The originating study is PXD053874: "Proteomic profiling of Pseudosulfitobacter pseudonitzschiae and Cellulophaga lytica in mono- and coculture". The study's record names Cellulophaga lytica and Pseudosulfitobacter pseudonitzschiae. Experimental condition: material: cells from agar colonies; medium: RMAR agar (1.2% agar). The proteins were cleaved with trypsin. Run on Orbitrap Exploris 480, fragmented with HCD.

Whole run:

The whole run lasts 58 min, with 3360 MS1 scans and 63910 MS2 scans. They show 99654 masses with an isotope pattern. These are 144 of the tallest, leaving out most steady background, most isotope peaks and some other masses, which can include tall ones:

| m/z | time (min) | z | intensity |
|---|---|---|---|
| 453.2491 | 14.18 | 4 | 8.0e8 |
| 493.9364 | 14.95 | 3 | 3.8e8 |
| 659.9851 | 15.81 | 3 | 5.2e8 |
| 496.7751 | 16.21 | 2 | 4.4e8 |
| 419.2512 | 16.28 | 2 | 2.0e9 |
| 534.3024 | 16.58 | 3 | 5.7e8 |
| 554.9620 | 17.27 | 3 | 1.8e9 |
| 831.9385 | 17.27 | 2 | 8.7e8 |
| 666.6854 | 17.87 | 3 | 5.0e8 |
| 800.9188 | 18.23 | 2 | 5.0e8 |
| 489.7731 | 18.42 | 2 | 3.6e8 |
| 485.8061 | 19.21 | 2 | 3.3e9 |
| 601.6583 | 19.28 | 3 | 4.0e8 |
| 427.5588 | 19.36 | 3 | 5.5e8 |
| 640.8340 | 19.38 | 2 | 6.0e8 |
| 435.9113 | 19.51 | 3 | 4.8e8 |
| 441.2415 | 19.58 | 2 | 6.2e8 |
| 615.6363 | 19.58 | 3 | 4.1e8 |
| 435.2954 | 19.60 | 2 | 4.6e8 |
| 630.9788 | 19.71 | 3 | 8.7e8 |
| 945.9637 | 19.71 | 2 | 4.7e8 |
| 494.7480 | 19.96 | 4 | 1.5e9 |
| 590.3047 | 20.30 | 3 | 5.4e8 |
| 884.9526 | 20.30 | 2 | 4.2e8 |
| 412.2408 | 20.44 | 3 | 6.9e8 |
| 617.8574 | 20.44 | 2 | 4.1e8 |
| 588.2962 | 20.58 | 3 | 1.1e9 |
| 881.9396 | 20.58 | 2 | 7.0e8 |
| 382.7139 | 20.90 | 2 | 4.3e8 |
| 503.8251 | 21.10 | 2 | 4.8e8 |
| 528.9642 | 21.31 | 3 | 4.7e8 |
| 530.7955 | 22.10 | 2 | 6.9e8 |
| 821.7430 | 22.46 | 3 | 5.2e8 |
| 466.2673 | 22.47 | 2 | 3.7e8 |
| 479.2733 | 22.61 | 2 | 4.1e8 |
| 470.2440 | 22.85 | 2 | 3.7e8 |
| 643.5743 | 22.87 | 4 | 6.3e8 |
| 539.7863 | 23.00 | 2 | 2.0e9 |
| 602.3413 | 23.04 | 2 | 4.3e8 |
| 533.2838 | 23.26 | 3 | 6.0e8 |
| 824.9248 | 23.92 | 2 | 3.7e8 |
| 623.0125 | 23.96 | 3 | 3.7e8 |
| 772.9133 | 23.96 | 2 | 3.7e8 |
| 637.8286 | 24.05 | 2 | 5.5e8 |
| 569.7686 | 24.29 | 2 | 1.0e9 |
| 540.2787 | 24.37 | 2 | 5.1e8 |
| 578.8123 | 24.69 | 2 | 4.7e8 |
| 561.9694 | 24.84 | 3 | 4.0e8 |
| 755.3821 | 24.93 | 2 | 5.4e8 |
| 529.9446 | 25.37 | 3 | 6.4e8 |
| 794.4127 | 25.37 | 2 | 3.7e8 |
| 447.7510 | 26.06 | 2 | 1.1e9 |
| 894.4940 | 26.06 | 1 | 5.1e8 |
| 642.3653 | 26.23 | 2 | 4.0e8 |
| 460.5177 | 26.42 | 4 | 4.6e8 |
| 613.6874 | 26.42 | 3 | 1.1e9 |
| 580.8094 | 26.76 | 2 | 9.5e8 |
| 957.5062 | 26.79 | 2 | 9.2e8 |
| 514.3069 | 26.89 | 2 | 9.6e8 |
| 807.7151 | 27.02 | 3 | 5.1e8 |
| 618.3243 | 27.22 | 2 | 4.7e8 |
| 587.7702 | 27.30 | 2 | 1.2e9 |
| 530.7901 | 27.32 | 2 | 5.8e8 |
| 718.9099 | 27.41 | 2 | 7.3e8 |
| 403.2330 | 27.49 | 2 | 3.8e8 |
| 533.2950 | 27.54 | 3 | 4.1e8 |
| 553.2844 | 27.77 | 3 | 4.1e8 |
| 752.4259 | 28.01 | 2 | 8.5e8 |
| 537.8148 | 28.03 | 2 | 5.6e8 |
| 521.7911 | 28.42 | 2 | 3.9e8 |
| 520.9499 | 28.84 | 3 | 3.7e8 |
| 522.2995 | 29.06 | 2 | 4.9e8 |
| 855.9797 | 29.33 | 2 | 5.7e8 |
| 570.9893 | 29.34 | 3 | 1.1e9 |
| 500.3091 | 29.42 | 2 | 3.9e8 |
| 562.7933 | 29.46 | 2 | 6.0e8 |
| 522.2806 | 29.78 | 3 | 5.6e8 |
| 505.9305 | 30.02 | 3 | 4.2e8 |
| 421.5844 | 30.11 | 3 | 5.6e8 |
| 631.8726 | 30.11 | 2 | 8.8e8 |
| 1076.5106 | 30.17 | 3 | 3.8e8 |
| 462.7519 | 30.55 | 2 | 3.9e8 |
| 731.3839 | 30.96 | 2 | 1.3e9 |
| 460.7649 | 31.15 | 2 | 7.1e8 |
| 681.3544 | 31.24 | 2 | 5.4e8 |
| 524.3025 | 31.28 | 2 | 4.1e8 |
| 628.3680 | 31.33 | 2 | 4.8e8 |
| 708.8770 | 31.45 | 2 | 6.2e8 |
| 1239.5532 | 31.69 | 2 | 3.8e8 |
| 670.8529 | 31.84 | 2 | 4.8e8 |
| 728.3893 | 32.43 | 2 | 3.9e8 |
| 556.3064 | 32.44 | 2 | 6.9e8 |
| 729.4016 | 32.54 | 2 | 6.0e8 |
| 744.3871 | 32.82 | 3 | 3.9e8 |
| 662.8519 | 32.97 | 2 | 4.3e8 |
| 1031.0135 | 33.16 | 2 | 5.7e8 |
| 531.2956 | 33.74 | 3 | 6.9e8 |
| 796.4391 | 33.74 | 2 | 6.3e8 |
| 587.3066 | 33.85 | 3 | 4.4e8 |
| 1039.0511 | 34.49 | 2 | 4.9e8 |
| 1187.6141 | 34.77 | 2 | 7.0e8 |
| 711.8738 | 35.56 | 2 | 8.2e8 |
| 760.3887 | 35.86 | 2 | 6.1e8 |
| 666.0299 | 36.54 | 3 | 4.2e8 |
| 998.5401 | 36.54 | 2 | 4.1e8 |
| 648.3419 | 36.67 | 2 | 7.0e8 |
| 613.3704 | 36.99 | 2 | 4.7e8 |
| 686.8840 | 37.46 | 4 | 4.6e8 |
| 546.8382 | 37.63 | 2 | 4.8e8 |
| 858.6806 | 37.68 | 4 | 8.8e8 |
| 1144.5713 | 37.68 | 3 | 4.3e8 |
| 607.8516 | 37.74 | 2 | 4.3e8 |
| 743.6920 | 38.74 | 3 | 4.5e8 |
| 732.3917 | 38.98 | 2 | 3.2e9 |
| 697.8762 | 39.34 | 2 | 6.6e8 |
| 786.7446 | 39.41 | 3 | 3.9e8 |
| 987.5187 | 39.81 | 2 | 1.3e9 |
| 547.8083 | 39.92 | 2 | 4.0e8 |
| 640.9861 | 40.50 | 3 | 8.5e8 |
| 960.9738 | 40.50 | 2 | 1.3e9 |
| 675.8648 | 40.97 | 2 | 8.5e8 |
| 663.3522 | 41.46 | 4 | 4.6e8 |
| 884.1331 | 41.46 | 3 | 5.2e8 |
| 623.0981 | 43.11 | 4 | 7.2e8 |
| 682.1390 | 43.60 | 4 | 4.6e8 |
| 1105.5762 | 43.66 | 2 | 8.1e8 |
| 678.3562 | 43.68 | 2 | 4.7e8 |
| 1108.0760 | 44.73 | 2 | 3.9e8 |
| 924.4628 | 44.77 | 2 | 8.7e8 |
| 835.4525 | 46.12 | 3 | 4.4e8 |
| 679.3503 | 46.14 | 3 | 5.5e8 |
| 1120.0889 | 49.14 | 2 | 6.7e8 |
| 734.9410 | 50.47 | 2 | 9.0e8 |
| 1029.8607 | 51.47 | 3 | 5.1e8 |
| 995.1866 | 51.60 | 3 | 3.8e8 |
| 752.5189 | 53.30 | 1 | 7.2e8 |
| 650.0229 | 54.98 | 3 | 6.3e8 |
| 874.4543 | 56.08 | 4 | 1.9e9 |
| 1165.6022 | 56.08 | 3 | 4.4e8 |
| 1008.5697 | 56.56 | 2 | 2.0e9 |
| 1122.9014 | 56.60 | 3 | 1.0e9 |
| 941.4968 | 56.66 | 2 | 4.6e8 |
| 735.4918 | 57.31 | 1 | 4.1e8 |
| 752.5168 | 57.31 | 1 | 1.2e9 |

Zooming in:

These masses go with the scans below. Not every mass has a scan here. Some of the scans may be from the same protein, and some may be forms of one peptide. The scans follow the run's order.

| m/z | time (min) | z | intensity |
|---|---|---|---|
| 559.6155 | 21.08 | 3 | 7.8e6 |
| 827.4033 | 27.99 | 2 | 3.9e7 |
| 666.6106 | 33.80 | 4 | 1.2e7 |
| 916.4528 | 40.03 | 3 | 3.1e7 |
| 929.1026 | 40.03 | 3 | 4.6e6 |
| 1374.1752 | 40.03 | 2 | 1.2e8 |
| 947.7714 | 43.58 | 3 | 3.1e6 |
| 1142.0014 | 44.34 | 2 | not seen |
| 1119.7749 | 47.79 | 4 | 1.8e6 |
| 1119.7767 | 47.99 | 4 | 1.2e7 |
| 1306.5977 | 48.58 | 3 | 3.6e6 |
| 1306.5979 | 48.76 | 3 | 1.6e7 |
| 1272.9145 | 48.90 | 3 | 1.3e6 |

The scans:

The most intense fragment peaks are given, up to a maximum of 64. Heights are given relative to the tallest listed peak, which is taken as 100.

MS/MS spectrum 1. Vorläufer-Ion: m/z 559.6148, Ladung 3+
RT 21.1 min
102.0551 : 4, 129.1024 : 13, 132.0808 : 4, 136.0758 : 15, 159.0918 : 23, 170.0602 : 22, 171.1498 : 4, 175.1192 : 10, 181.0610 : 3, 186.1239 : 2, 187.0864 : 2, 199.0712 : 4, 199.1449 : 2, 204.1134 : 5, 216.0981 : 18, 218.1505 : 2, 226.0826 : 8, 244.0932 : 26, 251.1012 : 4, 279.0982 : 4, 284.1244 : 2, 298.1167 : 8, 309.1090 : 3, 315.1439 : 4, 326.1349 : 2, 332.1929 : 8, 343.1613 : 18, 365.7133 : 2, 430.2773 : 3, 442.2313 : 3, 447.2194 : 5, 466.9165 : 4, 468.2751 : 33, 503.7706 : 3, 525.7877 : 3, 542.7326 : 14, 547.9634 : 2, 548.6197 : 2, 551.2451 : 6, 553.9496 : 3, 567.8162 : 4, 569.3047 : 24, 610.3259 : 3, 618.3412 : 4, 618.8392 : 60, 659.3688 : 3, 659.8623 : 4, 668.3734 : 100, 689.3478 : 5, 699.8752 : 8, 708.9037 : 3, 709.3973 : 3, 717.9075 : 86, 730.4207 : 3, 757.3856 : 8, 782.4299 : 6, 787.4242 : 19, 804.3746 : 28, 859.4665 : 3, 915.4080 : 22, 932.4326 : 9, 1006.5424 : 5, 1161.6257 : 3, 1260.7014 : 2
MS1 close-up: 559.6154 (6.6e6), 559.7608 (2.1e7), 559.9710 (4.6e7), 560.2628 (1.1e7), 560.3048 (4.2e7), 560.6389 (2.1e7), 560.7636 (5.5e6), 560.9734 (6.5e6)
Proposed sequence: YDYTKFEGDKGVVR (prob. 90%)
From: Enolase (eno, F0RF21)
Peak identities: 175.1192 [y1 +R] | 430.2773 [y4 +GVV] | 730.4207 [y7 +GDK] | 365.7133 [y7^2+] | 859.4665 [y8 +E] | 503.7706 [y9^2+ +F] | 567.8162 [y10^2+ +K] | 618.3412 [y11^2+ +T] | 699.8752 [y12^2+ +Y] | 466.9165 [y12^3+] | 757.3856 [y13^2+ +D] | 279.0982 [b2 +YD] | 251.1012 [a2] | 102.0551 [Imm-E] | 136.0758 [Imm-Y]
Likely co-fragmented peptide: WQDELDGGKA [z=2] - 218.1505 [y2] | 315.1439 [b2] | 332.1929 [y4] | 447.2194 [y5] | 689.3478 [y7] | 804.3746 [y8] | 932.4326 [y9]

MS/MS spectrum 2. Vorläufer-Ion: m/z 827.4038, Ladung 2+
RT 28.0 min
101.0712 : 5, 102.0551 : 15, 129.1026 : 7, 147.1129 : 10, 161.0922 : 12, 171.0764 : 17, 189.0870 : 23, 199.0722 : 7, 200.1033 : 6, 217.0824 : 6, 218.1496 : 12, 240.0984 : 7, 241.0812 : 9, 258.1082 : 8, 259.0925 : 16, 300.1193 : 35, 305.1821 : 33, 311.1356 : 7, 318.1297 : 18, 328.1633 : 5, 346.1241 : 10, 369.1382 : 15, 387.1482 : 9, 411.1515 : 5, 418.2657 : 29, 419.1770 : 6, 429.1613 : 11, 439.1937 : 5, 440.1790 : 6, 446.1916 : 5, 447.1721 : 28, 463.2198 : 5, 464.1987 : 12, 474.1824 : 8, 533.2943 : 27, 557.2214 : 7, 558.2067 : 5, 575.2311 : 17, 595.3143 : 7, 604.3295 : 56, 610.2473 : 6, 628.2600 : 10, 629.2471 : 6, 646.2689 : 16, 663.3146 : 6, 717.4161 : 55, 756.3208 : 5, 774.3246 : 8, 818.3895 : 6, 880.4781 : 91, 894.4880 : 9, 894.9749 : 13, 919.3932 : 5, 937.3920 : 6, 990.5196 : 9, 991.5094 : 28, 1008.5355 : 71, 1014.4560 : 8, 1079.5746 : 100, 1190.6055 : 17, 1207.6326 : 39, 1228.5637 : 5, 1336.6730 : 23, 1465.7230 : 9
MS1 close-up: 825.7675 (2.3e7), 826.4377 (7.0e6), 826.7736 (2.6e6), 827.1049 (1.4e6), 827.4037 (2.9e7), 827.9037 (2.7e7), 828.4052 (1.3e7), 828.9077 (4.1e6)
Proposed sequence: TSEEQAQYLADLSAK (prob. 99%)
From: Enolase (eno, F0RF21)
Peak identities: 147.1129 [y1 +K] | 218.1496 [y2 +A] | 305.1821 [y3 +S] | 418.2657 [y4 +L] | 533.2943 [y5 +D] | 604.3295 [y6 +A] | 717.4161 [y7 +L] | 880.4781 [y8 +Y] | 1008.5355 [y9 +Q] | 1079.5746 [y10 +A] | 1207.6326 [y11 +Q] | 1336.6730 [y12 +E] | 1465.7230 [y13 +E] | 189.0870 [b2 +TS] | 318.1297 [b3 +E] | 447.1721 [b4 +E] | 575.2311 [b5 +Q] | 646.2689 [b6 +A] | 774.3246 [b7 +Q] | 937.3920 [b8 +Y] | 129.1026 [y1-18] | 990.5196 [y9-18] | 991.5094 [y9-17] | 1190.6055 [y11-17] | 595.3143 [y11-18^2+] | 171.0764 [b2-18] | 300.1193 [b3-18] | 429.1613 [b4-18] | 557.2214 [b5-18] | 558.2067 [b5-17] | 628.2600 [b6-18] | 629.2471 [b6-17] | 756.3208 [b7-18] | 161.0922 [a2] | 419.1770 [a4] | 818.3895 [precursor-18^2+] | 199.0722 [SE-18 internal] | 200.1033 [QA internal] | 217.0824 [SE internal] | 240.0984 [EQ-18 internal] | 241.0812 [EE-18 internal] | 258.1082 [EQ internal] | 259.0925 [EE internal] | 328.1633 [QAQ internal] | 346.1241 [SEE internal] | 369.1382 [EEQ-18 internal] | 387.1482 [EEQ internal] | 463.2198 [YLAD internal] | 474.1824 [SEEQ internal] | 101.0712 [Imm-Q] | 102.0551 [Imm-E]

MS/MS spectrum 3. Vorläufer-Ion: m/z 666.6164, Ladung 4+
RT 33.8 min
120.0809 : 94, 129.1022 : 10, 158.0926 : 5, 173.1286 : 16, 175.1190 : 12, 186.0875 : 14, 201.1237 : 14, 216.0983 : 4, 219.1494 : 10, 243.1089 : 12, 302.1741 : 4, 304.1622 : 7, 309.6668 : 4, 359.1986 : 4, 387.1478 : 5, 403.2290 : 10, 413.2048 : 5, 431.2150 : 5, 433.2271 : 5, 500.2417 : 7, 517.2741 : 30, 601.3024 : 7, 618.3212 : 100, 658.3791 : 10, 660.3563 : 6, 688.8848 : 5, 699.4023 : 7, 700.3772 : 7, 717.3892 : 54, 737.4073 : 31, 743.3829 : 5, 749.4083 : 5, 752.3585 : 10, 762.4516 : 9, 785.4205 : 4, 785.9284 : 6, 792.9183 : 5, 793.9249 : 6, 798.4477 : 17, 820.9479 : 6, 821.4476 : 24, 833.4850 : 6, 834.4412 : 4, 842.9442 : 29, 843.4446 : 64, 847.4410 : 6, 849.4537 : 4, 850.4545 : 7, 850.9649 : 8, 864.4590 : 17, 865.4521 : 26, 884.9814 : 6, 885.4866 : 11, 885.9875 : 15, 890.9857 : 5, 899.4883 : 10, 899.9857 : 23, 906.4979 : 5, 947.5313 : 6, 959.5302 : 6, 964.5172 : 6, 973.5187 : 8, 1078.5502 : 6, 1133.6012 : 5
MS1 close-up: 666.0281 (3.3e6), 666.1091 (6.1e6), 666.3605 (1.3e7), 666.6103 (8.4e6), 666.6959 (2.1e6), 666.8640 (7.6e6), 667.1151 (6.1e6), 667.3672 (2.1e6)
Proposed sequence: SLTEKVGDKVQLVGDDLFVTNVER picked at isotope +2 (prob. 90%)
From: Enolase (eno, F0RF21)
Peak identities: 175.1190 [y1 +R] | 304.1622 [y2 +E] | 403.2290 [y3 +V] | 517.2741 [y4 +N] | 618.3212 [y5 +T] | 309.6668 [y5^2+] | 717.3892 [y6 +V] | 359.1986 [y6^2+] | 864.4590 [y7 +F] | 201.1237 [b2 +SL] | 302.1741 [b3 +T] | 431.2150 [b4 +E] | 658.3791 [b6 +KV] | 699.4023 [b13^2+] | 785.4205 [b15^2+ +GD] | 842.9442 [b16^2+ +D] | 899.4883 [b17^2+ +L] | 158.0926 [y1-17] | 500.2417 [y4-17] | 601.3024 [y5-17] | 847.4410 [y7-17] | 959.5302 [y8-18] | 843.4446 [y15-18^2+] | 413.2048 [b4-18] | 173.1286 [a2] | 216.0983 [TN internal] | 120.0809 [Imm-F] | 785.9284 [b15^2+ 13C] | 899.9857 [b17^2+ 13C]

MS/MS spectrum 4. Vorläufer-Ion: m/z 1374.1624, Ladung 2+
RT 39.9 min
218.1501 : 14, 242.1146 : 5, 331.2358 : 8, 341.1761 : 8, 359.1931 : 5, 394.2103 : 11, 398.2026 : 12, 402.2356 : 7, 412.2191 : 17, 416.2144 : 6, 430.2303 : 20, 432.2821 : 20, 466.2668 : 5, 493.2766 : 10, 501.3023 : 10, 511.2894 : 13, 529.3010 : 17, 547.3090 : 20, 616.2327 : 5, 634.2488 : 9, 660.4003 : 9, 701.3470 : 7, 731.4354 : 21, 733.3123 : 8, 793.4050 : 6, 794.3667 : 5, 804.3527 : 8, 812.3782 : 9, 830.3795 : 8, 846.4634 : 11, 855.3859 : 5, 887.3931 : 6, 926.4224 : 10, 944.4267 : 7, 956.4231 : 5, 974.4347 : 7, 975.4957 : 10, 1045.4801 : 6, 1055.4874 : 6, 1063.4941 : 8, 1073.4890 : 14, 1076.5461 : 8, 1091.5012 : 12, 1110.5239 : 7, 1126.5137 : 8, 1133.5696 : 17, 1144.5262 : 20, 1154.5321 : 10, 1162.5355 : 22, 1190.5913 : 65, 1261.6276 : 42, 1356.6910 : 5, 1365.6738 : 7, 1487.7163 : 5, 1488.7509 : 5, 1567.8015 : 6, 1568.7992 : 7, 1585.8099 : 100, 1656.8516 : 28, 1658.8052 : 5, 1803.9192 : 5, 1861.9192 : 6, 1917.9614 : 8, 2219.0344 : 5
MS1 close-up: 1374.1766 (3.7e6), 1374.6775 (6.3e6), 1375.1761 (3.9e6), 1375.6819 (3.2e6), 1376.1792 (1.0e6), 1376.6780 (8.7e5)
Proposed sequence: GLSTAVGDEGGFAPNLAGGTEDALDTIAK (prob. 90%)
From: Enolase (eno, F0RF21)
Peak identities: 218.1501 [y2 +AK] | 331.2358 [y3 +I] | 432.2821 [y4 +T] | 547.3090 [y5 +D] | 660.4003 [y6 +L] | 731.4354 [y7 +A] | 846.4634 [y8 +D] | 975.4957 [y9 +E] | 1076.5461 [y10 +T] | 1133.5696 [y11 +G] | 1190.5913 [y12 +G] | 1261.6276 [y13 +A] | 1488.7509 [y15 +NL] | 1585.8099 [y16 +P] | 793.4050 [y16^2+] | 1656.8516 [y17 +A] | 1803.9192 [y18 +F] | 1917.9614 [y20 +GG] | 2219.0344 [y23 +GDE] | 359.1931 [b4] | 430.2303 [b5 +A] | 529.3010 [b6 +V] | 701.3470 [b8 +GD] | 830.3795 [b9 +E] | 944.4267 [b11 +GG] | 1091.5012 [b12 +F] | 1162.5355 [b13 +A] | 1356.6910 [y14-18] | 1567.8015 [y16-18] | 1568.7992 [y16-17] | 341.1761 [b4-18] | 412.2191 [b5-18] | 511.2894 [b6-18] | 812.3782 [b9-18] | 926.4224 [b11-18] | 1073.4890 [b12-18] | 1144.5262 [b13-18] | 402.2356 [a5] | 501.3023 [a6] | 1365.6738 [precursor-17^2+]

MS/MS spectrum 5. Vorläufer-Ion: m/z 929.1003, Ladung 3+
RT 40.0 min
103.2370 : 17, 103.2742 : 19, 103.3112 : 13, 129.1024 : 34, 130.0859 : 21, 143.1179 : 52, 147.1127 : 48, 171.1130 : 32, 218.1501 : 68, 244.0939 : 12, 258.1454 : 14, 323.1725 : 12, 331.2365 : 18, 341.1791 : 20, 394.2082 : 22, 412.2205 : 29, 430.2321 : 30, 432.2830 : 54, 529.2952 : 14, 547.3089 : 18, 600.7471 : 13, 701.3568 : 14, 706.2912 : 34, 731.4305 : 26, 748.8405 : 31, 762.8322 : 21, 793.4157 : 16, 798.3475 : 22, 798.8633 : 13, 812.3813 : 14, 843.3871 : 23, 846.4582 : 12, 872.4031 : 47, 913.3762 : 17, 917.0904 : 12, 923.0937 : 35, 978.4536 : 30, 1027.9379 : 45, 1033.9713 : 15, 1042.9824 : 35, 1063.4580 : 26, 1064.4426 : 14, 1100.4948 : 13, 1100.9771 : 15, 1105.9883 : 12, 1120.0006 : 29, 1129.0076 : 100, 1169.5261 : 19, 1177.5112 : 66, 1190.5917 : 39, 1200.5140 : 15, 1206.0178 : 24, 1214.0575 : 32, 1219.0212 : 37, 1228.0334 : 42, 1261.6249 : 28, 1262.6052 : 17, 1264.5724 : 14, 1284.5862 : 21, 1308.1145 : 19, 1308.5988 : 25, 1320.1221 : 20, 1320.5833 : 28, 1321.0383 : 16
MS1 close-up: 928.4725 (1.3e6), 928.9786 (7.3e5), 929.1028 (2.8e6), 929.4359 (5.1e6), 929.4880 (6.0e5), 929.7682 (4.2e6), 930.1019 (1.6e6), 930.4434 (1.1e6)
Against scan 4, this peptide measures about 37.97 Da heavier. Recurring here: scan 4's y3, y4, y5, y7, y8, y12, y13 and y16^2+.
Proposed sequence: GLSTAVGDEGGFAPNLAGGTEDALDTIAK + a potassium ion in place of a proton (+37.956 Da) (site open) (prob. 90%)
From: Enolase (eno, F0RF21)
Peak identities: 147.1127 [y1 +K] | 218.1501 [y2 +A] | 331.2365 [y3 +I] | 432.2830 [y4 +T] | 547.3089 [y5 +D] | 731.4305 [y7 +AL] | 846.4582 [y8 +D] | 1190.5917 [y12] | 1261.6249 [y13 +A] | 793.4157 [y16^2+ +PNL] | 1042.9824 [y21^2+] | 1100.4948 [y22^2+ +D] | 1129.0076 [y23^2+ +G] | 1214.0575 [y25^2+ +AV] | 1264.5724 [y26^2+ +T] | 843.3871 [y26^3+] | 872.4031 [y27^3+ +S] | 171.1130 [b2 +GL] | 258.1454 [b3 +S] | 430.2321 [b5 +TA] | 529.2952 [b6 +V] | 129.1024 [y1-18] | 130.0859 [y1-17] | 1033.9713 [y21-18^2+] | 1120.0006 [y23-18^2+] | 1169.5261 [y24-18^2+] | 341.1791 [b4-18] | 412.2205 [b5-18] | 143.1179 [a2] | 923.0937 [precursor-18^3+]

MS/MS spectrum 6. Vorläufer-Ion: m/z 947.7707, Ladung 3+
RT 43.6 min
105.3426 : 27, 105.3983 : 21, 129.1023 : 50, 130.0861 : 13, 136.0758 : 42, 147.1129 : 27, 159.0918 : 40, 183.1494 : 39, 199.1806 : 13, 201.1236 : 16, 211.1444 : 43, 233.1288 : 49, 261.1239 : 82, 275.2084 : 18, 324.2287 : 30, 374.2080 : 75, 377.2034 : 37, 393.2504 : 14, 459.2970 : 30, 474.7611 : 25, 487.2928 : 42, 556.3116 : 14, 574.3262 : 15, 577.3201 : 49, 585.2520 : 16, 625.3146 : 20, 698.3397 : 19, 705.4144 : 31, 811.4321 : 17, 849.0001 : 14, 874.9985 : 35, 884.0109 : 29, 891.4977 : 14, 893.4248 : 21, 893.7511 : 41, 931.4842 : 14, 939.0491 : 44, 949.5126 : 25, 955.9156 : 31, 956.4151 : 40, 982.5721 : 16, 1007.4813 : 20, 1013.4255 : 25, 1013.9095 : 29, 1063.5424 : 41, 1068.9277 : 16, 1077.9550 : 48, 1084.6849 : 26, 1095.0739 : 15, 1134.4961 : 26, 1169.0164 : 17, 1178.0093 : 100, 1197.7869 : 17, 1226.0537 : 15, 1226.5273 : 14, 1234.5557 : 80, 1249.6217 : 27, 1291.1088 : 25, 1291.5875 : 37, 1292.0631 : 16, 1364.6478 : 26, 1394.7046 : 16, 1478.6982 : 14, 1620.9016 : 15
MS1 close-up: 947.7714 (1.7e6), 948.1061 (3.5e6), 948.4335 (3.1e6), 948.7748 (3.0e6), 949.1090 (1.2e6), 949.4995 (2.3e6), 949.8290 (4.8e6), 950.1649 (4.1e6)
Proposed sequence: YPIISIEDGMDENDWDGWKSLTEK (prob. 99%)
From: Enolase (eno, F0RF21)
Peak identities: 147.1129 [y1 +K] | 377.2034 [y3 +TE] | 577.3201 [y5 +SL] | 705.4144 [y6 +K] | 891.4977 [y7 +W] | 474.7611 [y8^2+ +G] | 1063.5424 [y9 +D] | 1249.6217 [y10 +W] | 625.3146 [y10^2+] | 1364.6478 [y11 +D] | 1478.6982 [y12 +N] | 955.9156 [y16^2+] | 1013.4255 [y17^2+ +D] | 1077.9550 [y18^2+ +E] | 1134.4961 [y19^2+ +I] | 1178.0093 [y20^2+ +S] | 261.1239 [b2 +YP] | 374.2080 [b3 +I] | 487.2928 [b4 +I] | 574.3262 [b5 +S] | 931.4842 [b8 +IED] | 129.1023 [y1-18] | 130.0861 [y1-17] | 556.3116 [b5-18] | 233.1288 [a2] | 459.2970 [a4] | 183.1494 [PI-28 internal] | 201.1236 [IS internal] | 211.1444 [PI internal] | 324.2287 [PII internal] | 136.0758 [Imm-Y] | 159.0918 [Imm-W] | 956.4151 [y16^2+ 13C]

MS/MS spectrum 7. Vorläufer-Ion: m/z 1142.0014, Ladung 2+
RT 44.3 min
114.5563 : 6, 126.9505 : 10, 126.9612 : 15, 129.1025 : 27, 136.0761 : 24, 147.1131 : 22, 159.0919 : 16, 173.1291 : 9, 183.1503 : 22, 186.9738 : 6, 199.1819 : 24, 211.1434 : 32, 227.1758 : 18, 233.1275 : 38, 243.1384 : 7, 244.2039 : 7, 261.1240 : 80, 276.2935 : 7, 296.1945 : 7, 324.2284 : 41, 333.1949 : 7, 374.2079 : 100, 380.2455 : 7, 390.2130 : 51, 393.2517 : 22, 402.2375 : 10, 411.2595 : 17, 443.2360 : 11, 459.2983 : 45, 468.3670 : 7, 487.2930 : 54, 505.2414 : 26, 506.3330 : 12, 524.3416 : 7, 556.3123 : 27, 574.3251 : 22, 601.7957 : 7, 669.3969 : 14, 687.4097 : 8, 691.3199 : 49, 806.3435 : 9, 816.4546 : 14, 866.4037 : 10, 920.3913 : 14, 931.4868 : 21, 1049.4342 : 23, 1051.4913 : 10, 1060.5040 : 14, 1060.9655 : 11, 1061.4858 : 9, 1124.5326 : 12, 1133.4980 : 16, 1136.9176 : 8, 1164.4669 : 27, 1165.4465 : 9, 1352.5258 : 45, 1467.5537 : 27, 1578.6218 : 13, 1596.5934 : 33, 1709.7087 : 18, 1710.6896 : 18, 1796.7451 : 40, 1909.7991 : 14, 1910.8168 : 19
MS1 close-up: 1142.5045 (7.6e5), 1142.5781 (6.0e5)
Against scan 6, the neutral mass is about 558.30 Da lighter. Recurring here: that scan's b2, b3, b4, b5, b8 and y1. Moved by the same mass: that scan's y7 to 333.1949 (y2 here), y9 to 505.2414 (y4 here), y10 to 691.3199 (y5 here), y11 to 806.3435 (y6 here), y12 to 920.3913 (y7 here).
Proposed sequence: YPIISIEDGMDENDWDGWK (prob. 99%)
From: Enolase (eno, F0RF21)
Peak identities: 147.1131 [y1 +K] | 333.1949 [y2 +W] | 390.2130 [y3 +G] | 505.2414 [y4 +D] | 691.3199 [y5 +W] | 806.3435 [y6 +D] | 920.3913 [y7 +N] | 1049.4342 [y8 +E] | 1164.4669 [y9 +D] | 1352.5258 [y11 +GM] | 1467.5537 [y12 +D] | 1596.5934 [y13 +E] | 1909.7991 [y16 +ISI] | 261.1240 [b2 +YP] | 374.2079 [b3 +I] | 487.2930 [b4 +I] | 574.3251 [b5 +S] | 687.4097 [b6 +I] | 816.4546 [b7 +E] | 931.4868 [b8 +D] | 129.1025 [y1-18] | 556.3123 [b5-18] | 669.3969 [b6-18] | 233.1275 [a2] | 459.2983 [a4] | 1133.4980 [precursor-17^2+] | 183.1503 [PI-28 internal] | 199.1819 [II-28 internal] | 211.1434 [PI internal] | 227.1758 [II internal] | 324.2284 [PII internal] | 411.2595 [PIIS internal] | 524.3416 [PIISI internal] | 136.0761 [Imm-Y] | 159.0919 [Imm-W] | 1910.8168 [y16 13C]

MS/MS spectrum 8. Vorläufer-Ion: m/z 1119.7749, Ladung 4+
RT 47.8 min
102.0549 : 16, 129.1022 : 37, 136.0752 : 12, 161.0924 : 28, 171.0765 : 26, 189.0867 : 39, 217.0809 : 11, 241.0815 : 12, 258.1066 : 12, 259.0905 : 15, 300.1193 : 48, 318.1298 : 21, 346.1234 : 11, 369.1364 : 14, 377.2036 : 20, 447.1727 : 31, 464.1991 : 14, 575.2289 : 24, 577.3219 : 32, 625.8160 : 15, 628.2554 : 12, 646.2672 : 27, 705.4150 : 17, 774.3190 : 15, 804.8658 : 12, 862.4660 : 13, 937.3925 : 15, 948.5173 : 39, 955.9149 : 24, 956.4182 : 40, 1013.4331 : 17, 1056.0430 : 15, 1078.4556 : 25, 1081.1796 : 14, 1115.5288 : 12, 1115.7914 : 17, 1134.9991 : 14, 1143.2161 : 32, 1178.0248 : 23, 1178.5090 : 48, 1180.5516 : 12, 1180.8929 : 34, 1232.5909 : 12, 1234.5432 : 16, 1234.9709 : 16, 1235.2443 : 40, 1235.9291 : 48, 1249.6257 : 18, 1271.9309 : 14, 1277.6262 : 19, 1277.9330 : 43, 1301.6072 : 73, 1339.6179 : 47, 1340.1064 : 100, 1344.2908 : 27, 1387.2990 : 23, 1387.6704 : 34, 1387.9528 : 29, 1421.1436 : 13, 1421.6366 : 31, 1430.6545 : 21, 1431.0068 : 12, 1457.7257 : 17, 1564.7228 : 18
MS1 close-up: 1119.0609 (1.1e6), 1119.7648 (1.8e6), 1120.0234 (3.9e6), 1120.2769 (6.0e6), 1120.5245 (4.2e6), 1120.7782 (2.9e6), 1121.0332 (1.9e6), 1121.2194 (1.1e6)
Against scan 6, the neutral mass is about 1634.78 Da heavier. Shared peaks include scan 6's y3, y5, y6, y10, y16^2+, y17^2+ and y20^2+.
Proposed sequence: TSEEQAQYLADLSAKYPIISIEDGMDENDWDGWKSLTEK (prob. 90%)
From: Enolase (eno, F0RF21)
Peak identities: 377.2036 [y3 +TEK] | 577.3219 [y5 +SL] | 705.4150 [y6 +K] | 948.5173 [y8 +GW] | 1249.6257 [y10 +WD] | 955.9149 [y16^2+] | 1013.4331 [y17^2+ +D] | 1178.0248 [y20^2+ +SIE] | 1234.5432 [y21^2+ +I] | 1339.6179 [y23^2+ +PI] | 1421.1436 [y24^2+ +Y] | 1180.5516 [y31^3+] | 1277.6262 [y33^3+ +QY] | 189.0867 [b2 +TS] | 318.1298 [b3 +E] | 447.1727 [b4 +E] | 575.2289 [b5 +Q] | 646.2672 [b6 +A] | 774.3190 [b7 +Q] | 937.3925 [b8 +Y] | 129.1022 [y1-18] | 1232.5909 [y10-17] | 171.0765 [b2-18] | 300.1193 [b3-18] | 628.2554 [b6-18] | 161.0924 [a2] | 1115.5288 [precursor-17^4+] | 346.1234 [SEE internal] | 102.0549 [Imm-E] | 136.0752 [Imm-Y] | 956.4182 [y16^2+ 13C] | 1180.8929 [y31^3+ 13C] | 1421.6366 [y24^2+ 13C]

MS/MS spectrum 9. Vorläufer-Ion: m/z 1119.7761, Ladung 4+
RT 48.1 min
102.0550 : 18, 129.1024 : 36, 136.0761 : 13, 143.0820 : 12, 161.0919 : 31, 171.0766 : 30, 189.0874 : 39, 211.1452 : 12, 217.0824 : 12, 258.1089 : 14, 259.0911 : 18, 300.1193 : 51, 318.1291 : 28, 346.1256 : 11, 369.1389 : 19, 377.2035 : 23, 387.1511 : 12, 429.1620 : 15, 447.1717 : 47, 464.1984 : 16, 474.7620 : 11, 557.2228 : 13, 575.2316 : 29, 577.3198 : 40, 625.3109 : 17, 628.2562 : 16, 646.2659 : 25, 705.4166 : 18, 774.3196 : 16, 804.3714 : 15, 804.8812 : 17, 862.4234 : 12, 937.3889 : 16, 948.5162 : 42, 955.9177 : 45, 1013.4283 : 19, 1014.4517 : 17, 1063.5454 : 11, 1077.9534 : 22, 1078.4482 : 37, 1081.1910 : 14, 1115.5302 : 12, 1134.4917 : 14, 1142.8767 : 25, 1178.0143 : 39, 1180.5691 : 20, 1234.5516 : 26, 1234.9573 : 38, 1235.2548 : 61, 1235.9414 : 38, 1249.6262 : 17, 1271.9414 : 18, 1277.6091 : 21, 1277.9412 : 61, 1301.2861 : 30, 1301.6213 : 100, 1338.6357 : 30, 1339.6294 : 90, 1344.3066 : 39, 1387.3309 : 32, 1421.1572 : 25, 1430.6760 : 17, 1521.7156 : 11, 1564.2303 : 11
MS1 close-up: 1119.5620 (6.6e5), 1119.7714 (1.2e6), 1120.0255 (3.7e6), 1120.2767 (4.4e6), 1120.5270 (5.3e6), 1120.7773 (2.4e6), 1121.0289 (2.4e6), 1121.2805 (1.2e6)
Same precursor as scan 8 and at about the same time. The peaks in common include scan 8's y16^2+, y17^2+, y20^2+, y21^2+, y23^2+, y24^2+, y31^3+ and y33^3+.
Proposed sequence: TSEEQAQYLADLSAKYPIISIEDGMDENDWDGWKSLTEK (prob. 99%)
From: Enolase (eno, F0RF21)
Peak identities: 377.2035 [y3 +TEK] | 577.3198 [y5 +SL] | 705.4166 [y6 +K] | 948.5162 [y8 +GW] | 474.7620 [y8^2+] | 1063.5454 [y9 +D] | 1249.6262 [y10 +W] | 625.3109 [y10^2+] | 804.3714 [y13^2+ +END] | 955.9177 [y16^2+ +GMD] | 1013.4283 [y17^2+ +D] | 1077.9534 [y18^2+ +E] | 1134.4917 [y19^2+ +I] | 1178.0143 [y20^2+ +S] | 1234.5516 [y21^2+ +I] | 1339.6294 [y23^2+ +PI] | 1421.1572 [y24^2+ +Y] | 1564.2303 [y27^2+ +SAK] | 1142.8767 [y30^3+ +ADL] | 1180.5691 [y31^3+ +L] | 1277.6091 [y33^3+ +QY] | 1301.2861 [y34^3+ +A] | 189.0874 [b2 +TS] | 318.1291 [b3 +E] | 447.1717 [b4 +E] | 575.2316 [b5 +Q] | 646.2659 [b6 +A] | 774.3196 [b7 +Q] | 937.3889 [b8 +Y] | 129.1024 [y1-18] | 171.0766 [b2-18] | 300.1193 [b3-18] | 429.1620 [b4-18] | 557.2228 [b5-18] | 628.2562 [b6-18] | 161.0919 [a2] | 1115.5302 [precursor-17^4+] | 211.1452 [PI internal] | 217.0824 [SE internal] | 258.1089 [EQ internal] | 259.0911 [EE internal] | 346.1256 [SEE internal] | 369.1389 [EEQ-18 internal] | 387.1511 [EEQ internal] | 102.0550 [Imm-E] | 136.0761 [Imm-Y] | 1078.4482 [y18^2+ 13C] | 1277.9412 [y33^3+ 13C] | 1301.6213 [y34^3+ 13C]

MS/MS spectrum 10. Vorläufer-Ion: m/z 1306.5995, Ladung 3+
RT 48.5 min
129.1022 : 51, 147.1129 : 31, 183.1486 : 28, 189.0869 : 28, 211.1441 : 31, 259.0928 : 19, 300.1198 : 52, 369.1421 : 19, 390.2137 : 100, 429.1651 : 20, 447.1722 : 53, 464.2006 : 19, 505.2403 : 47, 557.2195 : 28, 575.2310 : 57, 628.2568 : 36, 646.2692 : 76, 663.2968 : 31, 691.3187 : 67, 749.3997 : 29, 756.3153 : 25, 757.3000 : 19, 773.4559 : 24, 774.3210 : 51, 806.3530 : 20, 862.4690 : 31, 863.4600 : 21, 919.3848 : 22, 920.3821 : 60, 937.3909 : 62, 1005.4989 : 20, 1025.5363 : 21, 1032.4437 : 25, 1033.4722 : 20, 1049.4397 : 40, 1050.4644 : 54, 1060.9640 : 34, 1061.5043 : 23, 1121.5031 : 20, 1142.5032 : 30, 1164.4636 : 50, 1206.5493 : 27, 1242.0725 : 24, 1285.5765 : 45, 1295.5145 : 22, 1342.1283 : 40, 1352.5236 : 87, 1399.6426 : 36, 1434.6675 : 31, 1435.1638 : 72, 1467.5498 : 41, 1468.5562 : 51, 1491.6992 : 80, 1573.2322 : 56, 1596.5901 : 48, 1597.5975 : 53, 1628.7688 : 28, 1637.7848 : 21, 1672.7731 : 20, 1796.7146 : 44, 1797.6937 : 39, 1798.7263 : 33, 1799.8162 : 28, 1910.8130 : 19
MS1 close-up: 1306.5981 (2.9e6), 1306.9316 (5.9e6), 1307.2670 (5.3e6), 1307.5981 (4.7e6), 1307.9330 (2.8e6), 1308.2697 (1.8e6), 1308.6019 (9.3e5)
Against scan 8, this peptide measures about 558.29 Da lighter. Shared peaks include scan 8's b2, b4, b5, b6, b7 and b8. Shifted by that mass: that scan's y8 to 390.2137 (y3 here), y10 to 691.3187 (y5 here).
Proposed sequence: TSEEQAQYLADLSAKYPIISIEDGMDENDWDGWK (prob. 99%)
From: Enolase (eno, F0RF21)
Peak identities: 147.1129 [y1 +K] | 390.2137 [y3 +GW] | 505.2403 [y4 +D] | 691.3187 [y5 +W] | 806.3530 [y6 +D] | 920.3821 [y7 +N] | 1049.4397 [y8 +E] | 1164.4636 [y9 +D] | 1295.5145 [y10 +M] | 1352.5236 [y11 +G] | 1467.5498 [y12 +D] | 1596.5901 [y13 +E] | 1796.7146 [y15 +SI] | 1434.6675 [y25^2+] | 189.0869 [b2 +TS] | 447.1722 [b4 +EE] | 575.2310 [b5 +Q] | 646.2692 [b6 +A] | 774.3210 [b7 +Q] | 937.3909 [b8 +Y] | 1050.4644 [b9 +L] | 1121.5031 [b10 +A] | 1435.1638 [b26^2+] | 129.1022 [y1-18] | 300.1198 [b3-18] | 429.1651 [b4-18] | 557.2195 [b5-18] | 628.2568 [b6-18] | 756.3153 [b7-18] | 757.3000 [b7-17] | 919.3848 [b8-18] | 183.1486 [PI-28 internal] | 211.1441 [PI internal] | 259.0928 [EE internal] | 1468.5562 [y12 13C] | 1597.5975 [y13 13C]

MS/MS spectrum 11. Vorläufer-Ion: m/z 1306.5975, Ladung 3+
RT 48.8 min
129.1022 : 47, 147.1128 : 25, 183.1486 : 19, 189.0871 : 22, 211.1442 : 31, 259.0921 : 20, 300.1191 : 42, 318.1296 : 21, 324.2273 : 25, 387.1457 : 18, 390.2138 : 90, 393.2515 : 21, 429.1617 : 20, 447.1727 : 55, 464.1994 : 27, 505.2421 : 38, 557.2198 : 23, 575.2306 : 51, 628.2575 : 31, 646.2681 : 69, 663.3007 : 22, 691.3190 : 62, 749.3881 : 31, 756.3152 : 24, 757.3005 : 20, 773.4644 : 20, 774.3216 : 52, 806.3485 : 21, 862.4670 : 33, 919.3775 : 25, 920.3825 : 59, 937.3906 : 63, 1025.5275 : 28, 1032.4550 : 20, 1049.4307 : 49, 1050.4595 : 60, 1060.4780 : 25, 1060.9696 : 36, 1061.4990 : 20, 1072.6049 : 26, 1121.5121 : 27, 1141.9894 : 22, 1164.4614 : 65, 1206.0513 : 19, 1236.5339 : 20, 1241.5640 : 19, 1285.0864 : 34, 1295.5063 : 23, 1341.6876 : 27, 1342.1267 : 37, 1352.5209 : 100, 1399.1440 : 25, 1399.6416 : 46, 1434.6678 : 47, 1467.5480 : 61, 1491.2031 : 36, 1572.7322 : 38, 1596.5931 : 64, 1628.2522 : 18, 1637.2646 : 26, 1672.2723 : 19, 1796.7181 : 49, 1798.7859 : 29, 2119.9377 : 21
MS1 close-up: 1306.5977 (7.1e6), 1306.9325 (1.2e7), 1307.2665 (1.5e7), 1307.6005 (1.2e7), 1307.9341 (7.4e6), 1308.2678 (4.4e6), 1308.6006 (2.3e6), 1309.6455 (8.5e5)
Same precursor as scan 10 and at about the same time. Shared peaks include that scan's y8, y9, y10, y11, y12, y13, y15 and y25^2+.
Proposed sequence: TSEEQAQYLADLSAKYPIISIEDGMDENDWDGWK (prob. 99%)
From: Enolase (eno, F0RF21)
Peak identities: 147.1128 [y1 +K] | 390.2138 [y3 +GW] | 505.2421 [y4 +D] | 691.3190 [y5 +W] | 806.3485 [y6 +D] | 920.3825 [y7 +N] | 1049.4307 [y8 +E] | 1164.4614 [y9 +D] | 1295.5063 [y10 +M] | 1352.5209 [y11 +G] | 1467.5480 [y12 +D] | 1596.5931 [y13 +E] | 1796.7181 [y15 +SI] | 2119.9377 [y18 +PII] | 1060.4780 [y18^2+] | 1141.9894 [y19^2+ +Y] | 1206.0513 [y20^2+ +K] | 1241.5640 [y21^2+ +A] | 1285.0864 [y22^2+ +S] | 1399.1440 [y24^2+ +DL] | 1434.6678 [y25^2+ +A] | 1491.2031 [y26^2+ +L] | 1572.7322 [y27^2+ +Y] | 1672.2723 [y29^2+ +AQ] | 189.0871 [b2 +TS] | 318.1296 [b3 +E] | 447.1727 [b4 +E] | 575.2306 [b5 +Q] | 646.2681 [b6 +A] | 774.3216 [b7 +Q] | 937.3906 [b8 +Y] | 1121.5121 [b10 +LA] | 1236.5339 [b11 +D] | 129.1022 [y1-18] | 1628.2522 [y28-17^2+] | 300.1191 [b3-18] | 429.1617 [b4-18] | 557.2198 [b5-18] | 628.2575 [b6-18] | 756.3152 [b7-18] | 757.3005 [b7-17] | 919.3775 [b8-18] | 1032.4550 [b9-18] | 183.1486 [PI-28 internal] | 211.1442 [PI internal] | 259.0921 [EE internal] | 324.2273 [PII internal] | 1399.6416 [y24^2+ 13C]

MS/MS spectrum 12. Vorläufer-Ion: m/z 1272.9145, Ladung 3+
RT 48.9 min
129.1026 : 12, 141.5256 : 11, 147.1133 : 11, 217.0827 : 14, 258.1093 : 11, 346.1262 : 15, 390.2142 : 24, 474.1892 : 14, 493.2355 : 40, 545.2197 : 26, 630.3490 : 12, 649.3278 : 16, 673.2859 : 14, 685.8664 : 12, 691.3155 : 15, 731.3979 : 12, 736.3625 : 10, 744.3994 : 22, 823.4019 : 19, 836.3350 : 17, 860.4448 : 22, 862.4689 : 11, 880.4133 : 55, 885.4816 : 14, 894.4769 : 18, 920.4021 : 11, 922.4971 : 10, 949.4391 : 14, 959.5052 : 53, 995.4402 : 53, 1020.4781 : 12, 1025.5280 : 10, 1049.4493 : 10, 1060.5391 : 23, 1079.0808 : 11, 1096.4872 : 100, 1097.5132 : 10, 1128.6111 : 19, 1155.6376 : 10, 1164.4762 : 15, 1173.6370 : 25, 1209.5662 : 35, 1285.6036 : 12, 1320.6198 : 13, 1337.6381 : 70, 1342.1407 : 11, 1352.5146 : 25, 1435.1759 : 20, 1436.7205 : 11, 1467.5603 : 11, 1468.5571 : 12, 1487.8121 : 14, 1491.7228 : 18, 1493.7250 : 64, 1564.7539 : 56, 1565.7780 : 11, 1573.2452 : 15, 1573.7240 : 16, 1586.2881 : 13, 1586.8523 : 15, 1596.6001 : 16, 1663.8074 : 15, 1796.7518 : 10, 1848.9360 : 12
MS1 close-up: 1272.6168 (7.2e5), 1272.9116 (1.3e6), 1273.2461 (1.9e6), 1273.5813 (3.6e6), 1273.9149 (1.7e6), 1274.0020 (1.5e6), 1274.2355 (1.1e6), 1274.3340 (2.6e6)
Compared with scan 11, the neutral mass is about 101.05 Da lighter. The peaks in common include that scan's y5, y7, y8, y9, y11, y12, y13 and y15. Moved by the same mass: scan 11's b3 to 217.0827 (b2 here), b4 to 346.1262 (b3 here), b5 to 474.1892 (b4 here), b6 to 545.2197 (b5 here), b7 to 673.2859 (b6 here).
Proposed sequence: SEEQAQYLADLSAKYPIISIEDGMDENDWDGWK (prob. 99%)
From: Enolase (eno, F0RF21)
Peak identities: 147.1133 [y1 +K] | 390.2142 [y3 +GW] | 691.3155 [y5 +WD] | 920.4021 [y7 +ND] | 1049.4493 [y8 +E] | 1164.4762 [y9 +D] | 1352.5146 [y11 +GM] | 1467.5603 [y12 +D] | 1596.6001 [y13 +E] | 1796.7518 [y15 +SI] | 217.0827 [b2 +SE] | 346.1262 [b3 +E] | 474.1892 [b4 +Q] | 545.2197 [b5 +A] | 673.2859 [b6 +Q] | 836.3350 [b7 +Y] | 949.4391 [b8 +L] | 1020.4781 [b9 +A] | 129.1026 [y1-18] | 1468.5571 [y12 13C]

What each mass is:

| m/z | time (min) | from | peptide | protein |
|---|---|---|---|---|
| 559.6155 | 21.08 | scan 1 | YDYTKFEGDKGVVR | eno |
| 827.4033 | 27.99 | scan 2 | TSEEQAQYLADLSAK | eno |
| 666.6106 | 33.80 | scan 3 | SLTEKVGDKVQLVGDDLFVTNVER picked at isotope +2 | eno |
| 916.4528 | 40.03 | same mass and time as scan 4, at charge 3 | GLSTAVGDEGGFAPNLAGGTEDALDTIAK | eno |
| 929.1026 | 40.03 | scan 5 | GLSTAVGDEGGFAPNLAGGTEDALDTIAK plus a potassium ion in place of a proton (+37.956 Da), site not determined | eno |
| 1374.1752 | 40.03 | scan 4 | GLSTAVGDEGGFAPNLAGGTEDALDTIAK | eno |
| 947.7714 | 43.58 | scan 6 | YPIISIEDGMDENDWDGWKSLTEK | eno |
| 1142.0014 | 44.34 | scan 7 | YPIISIEDGMDENDWDGWK | eno |
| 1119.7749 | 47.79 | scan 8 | TSEEQAQYLADLSAKYPIISIEDGMDENDWDGWKSLTEK | eno |
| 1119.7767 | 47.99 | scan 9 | TSEEQAQYLADLSAKYPIISIEDGMDENDWDGWKSLTEK | eno |
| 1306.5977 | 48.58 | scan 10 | TSEEQAQYLADLSAKYPIISIEDGMDENDWDGWK | eno |
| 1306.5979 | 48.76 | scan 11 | TSEEQAQYLADLSAKYPIISIEDGMDENDWDGWK | eno |
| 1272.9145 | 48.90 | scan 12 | SEEQAQYLADLSAKYPIISIEDGMDENDWDGWK | eno |

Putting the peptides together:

- Scans 1, 2, 3, 4, 5, 6, 7, 8, 9, 10, 11 and 12: 9 peptides of Enolase (eno, F0RF21). These scans cover residues 196-224 and 254-325 of its 430 residues.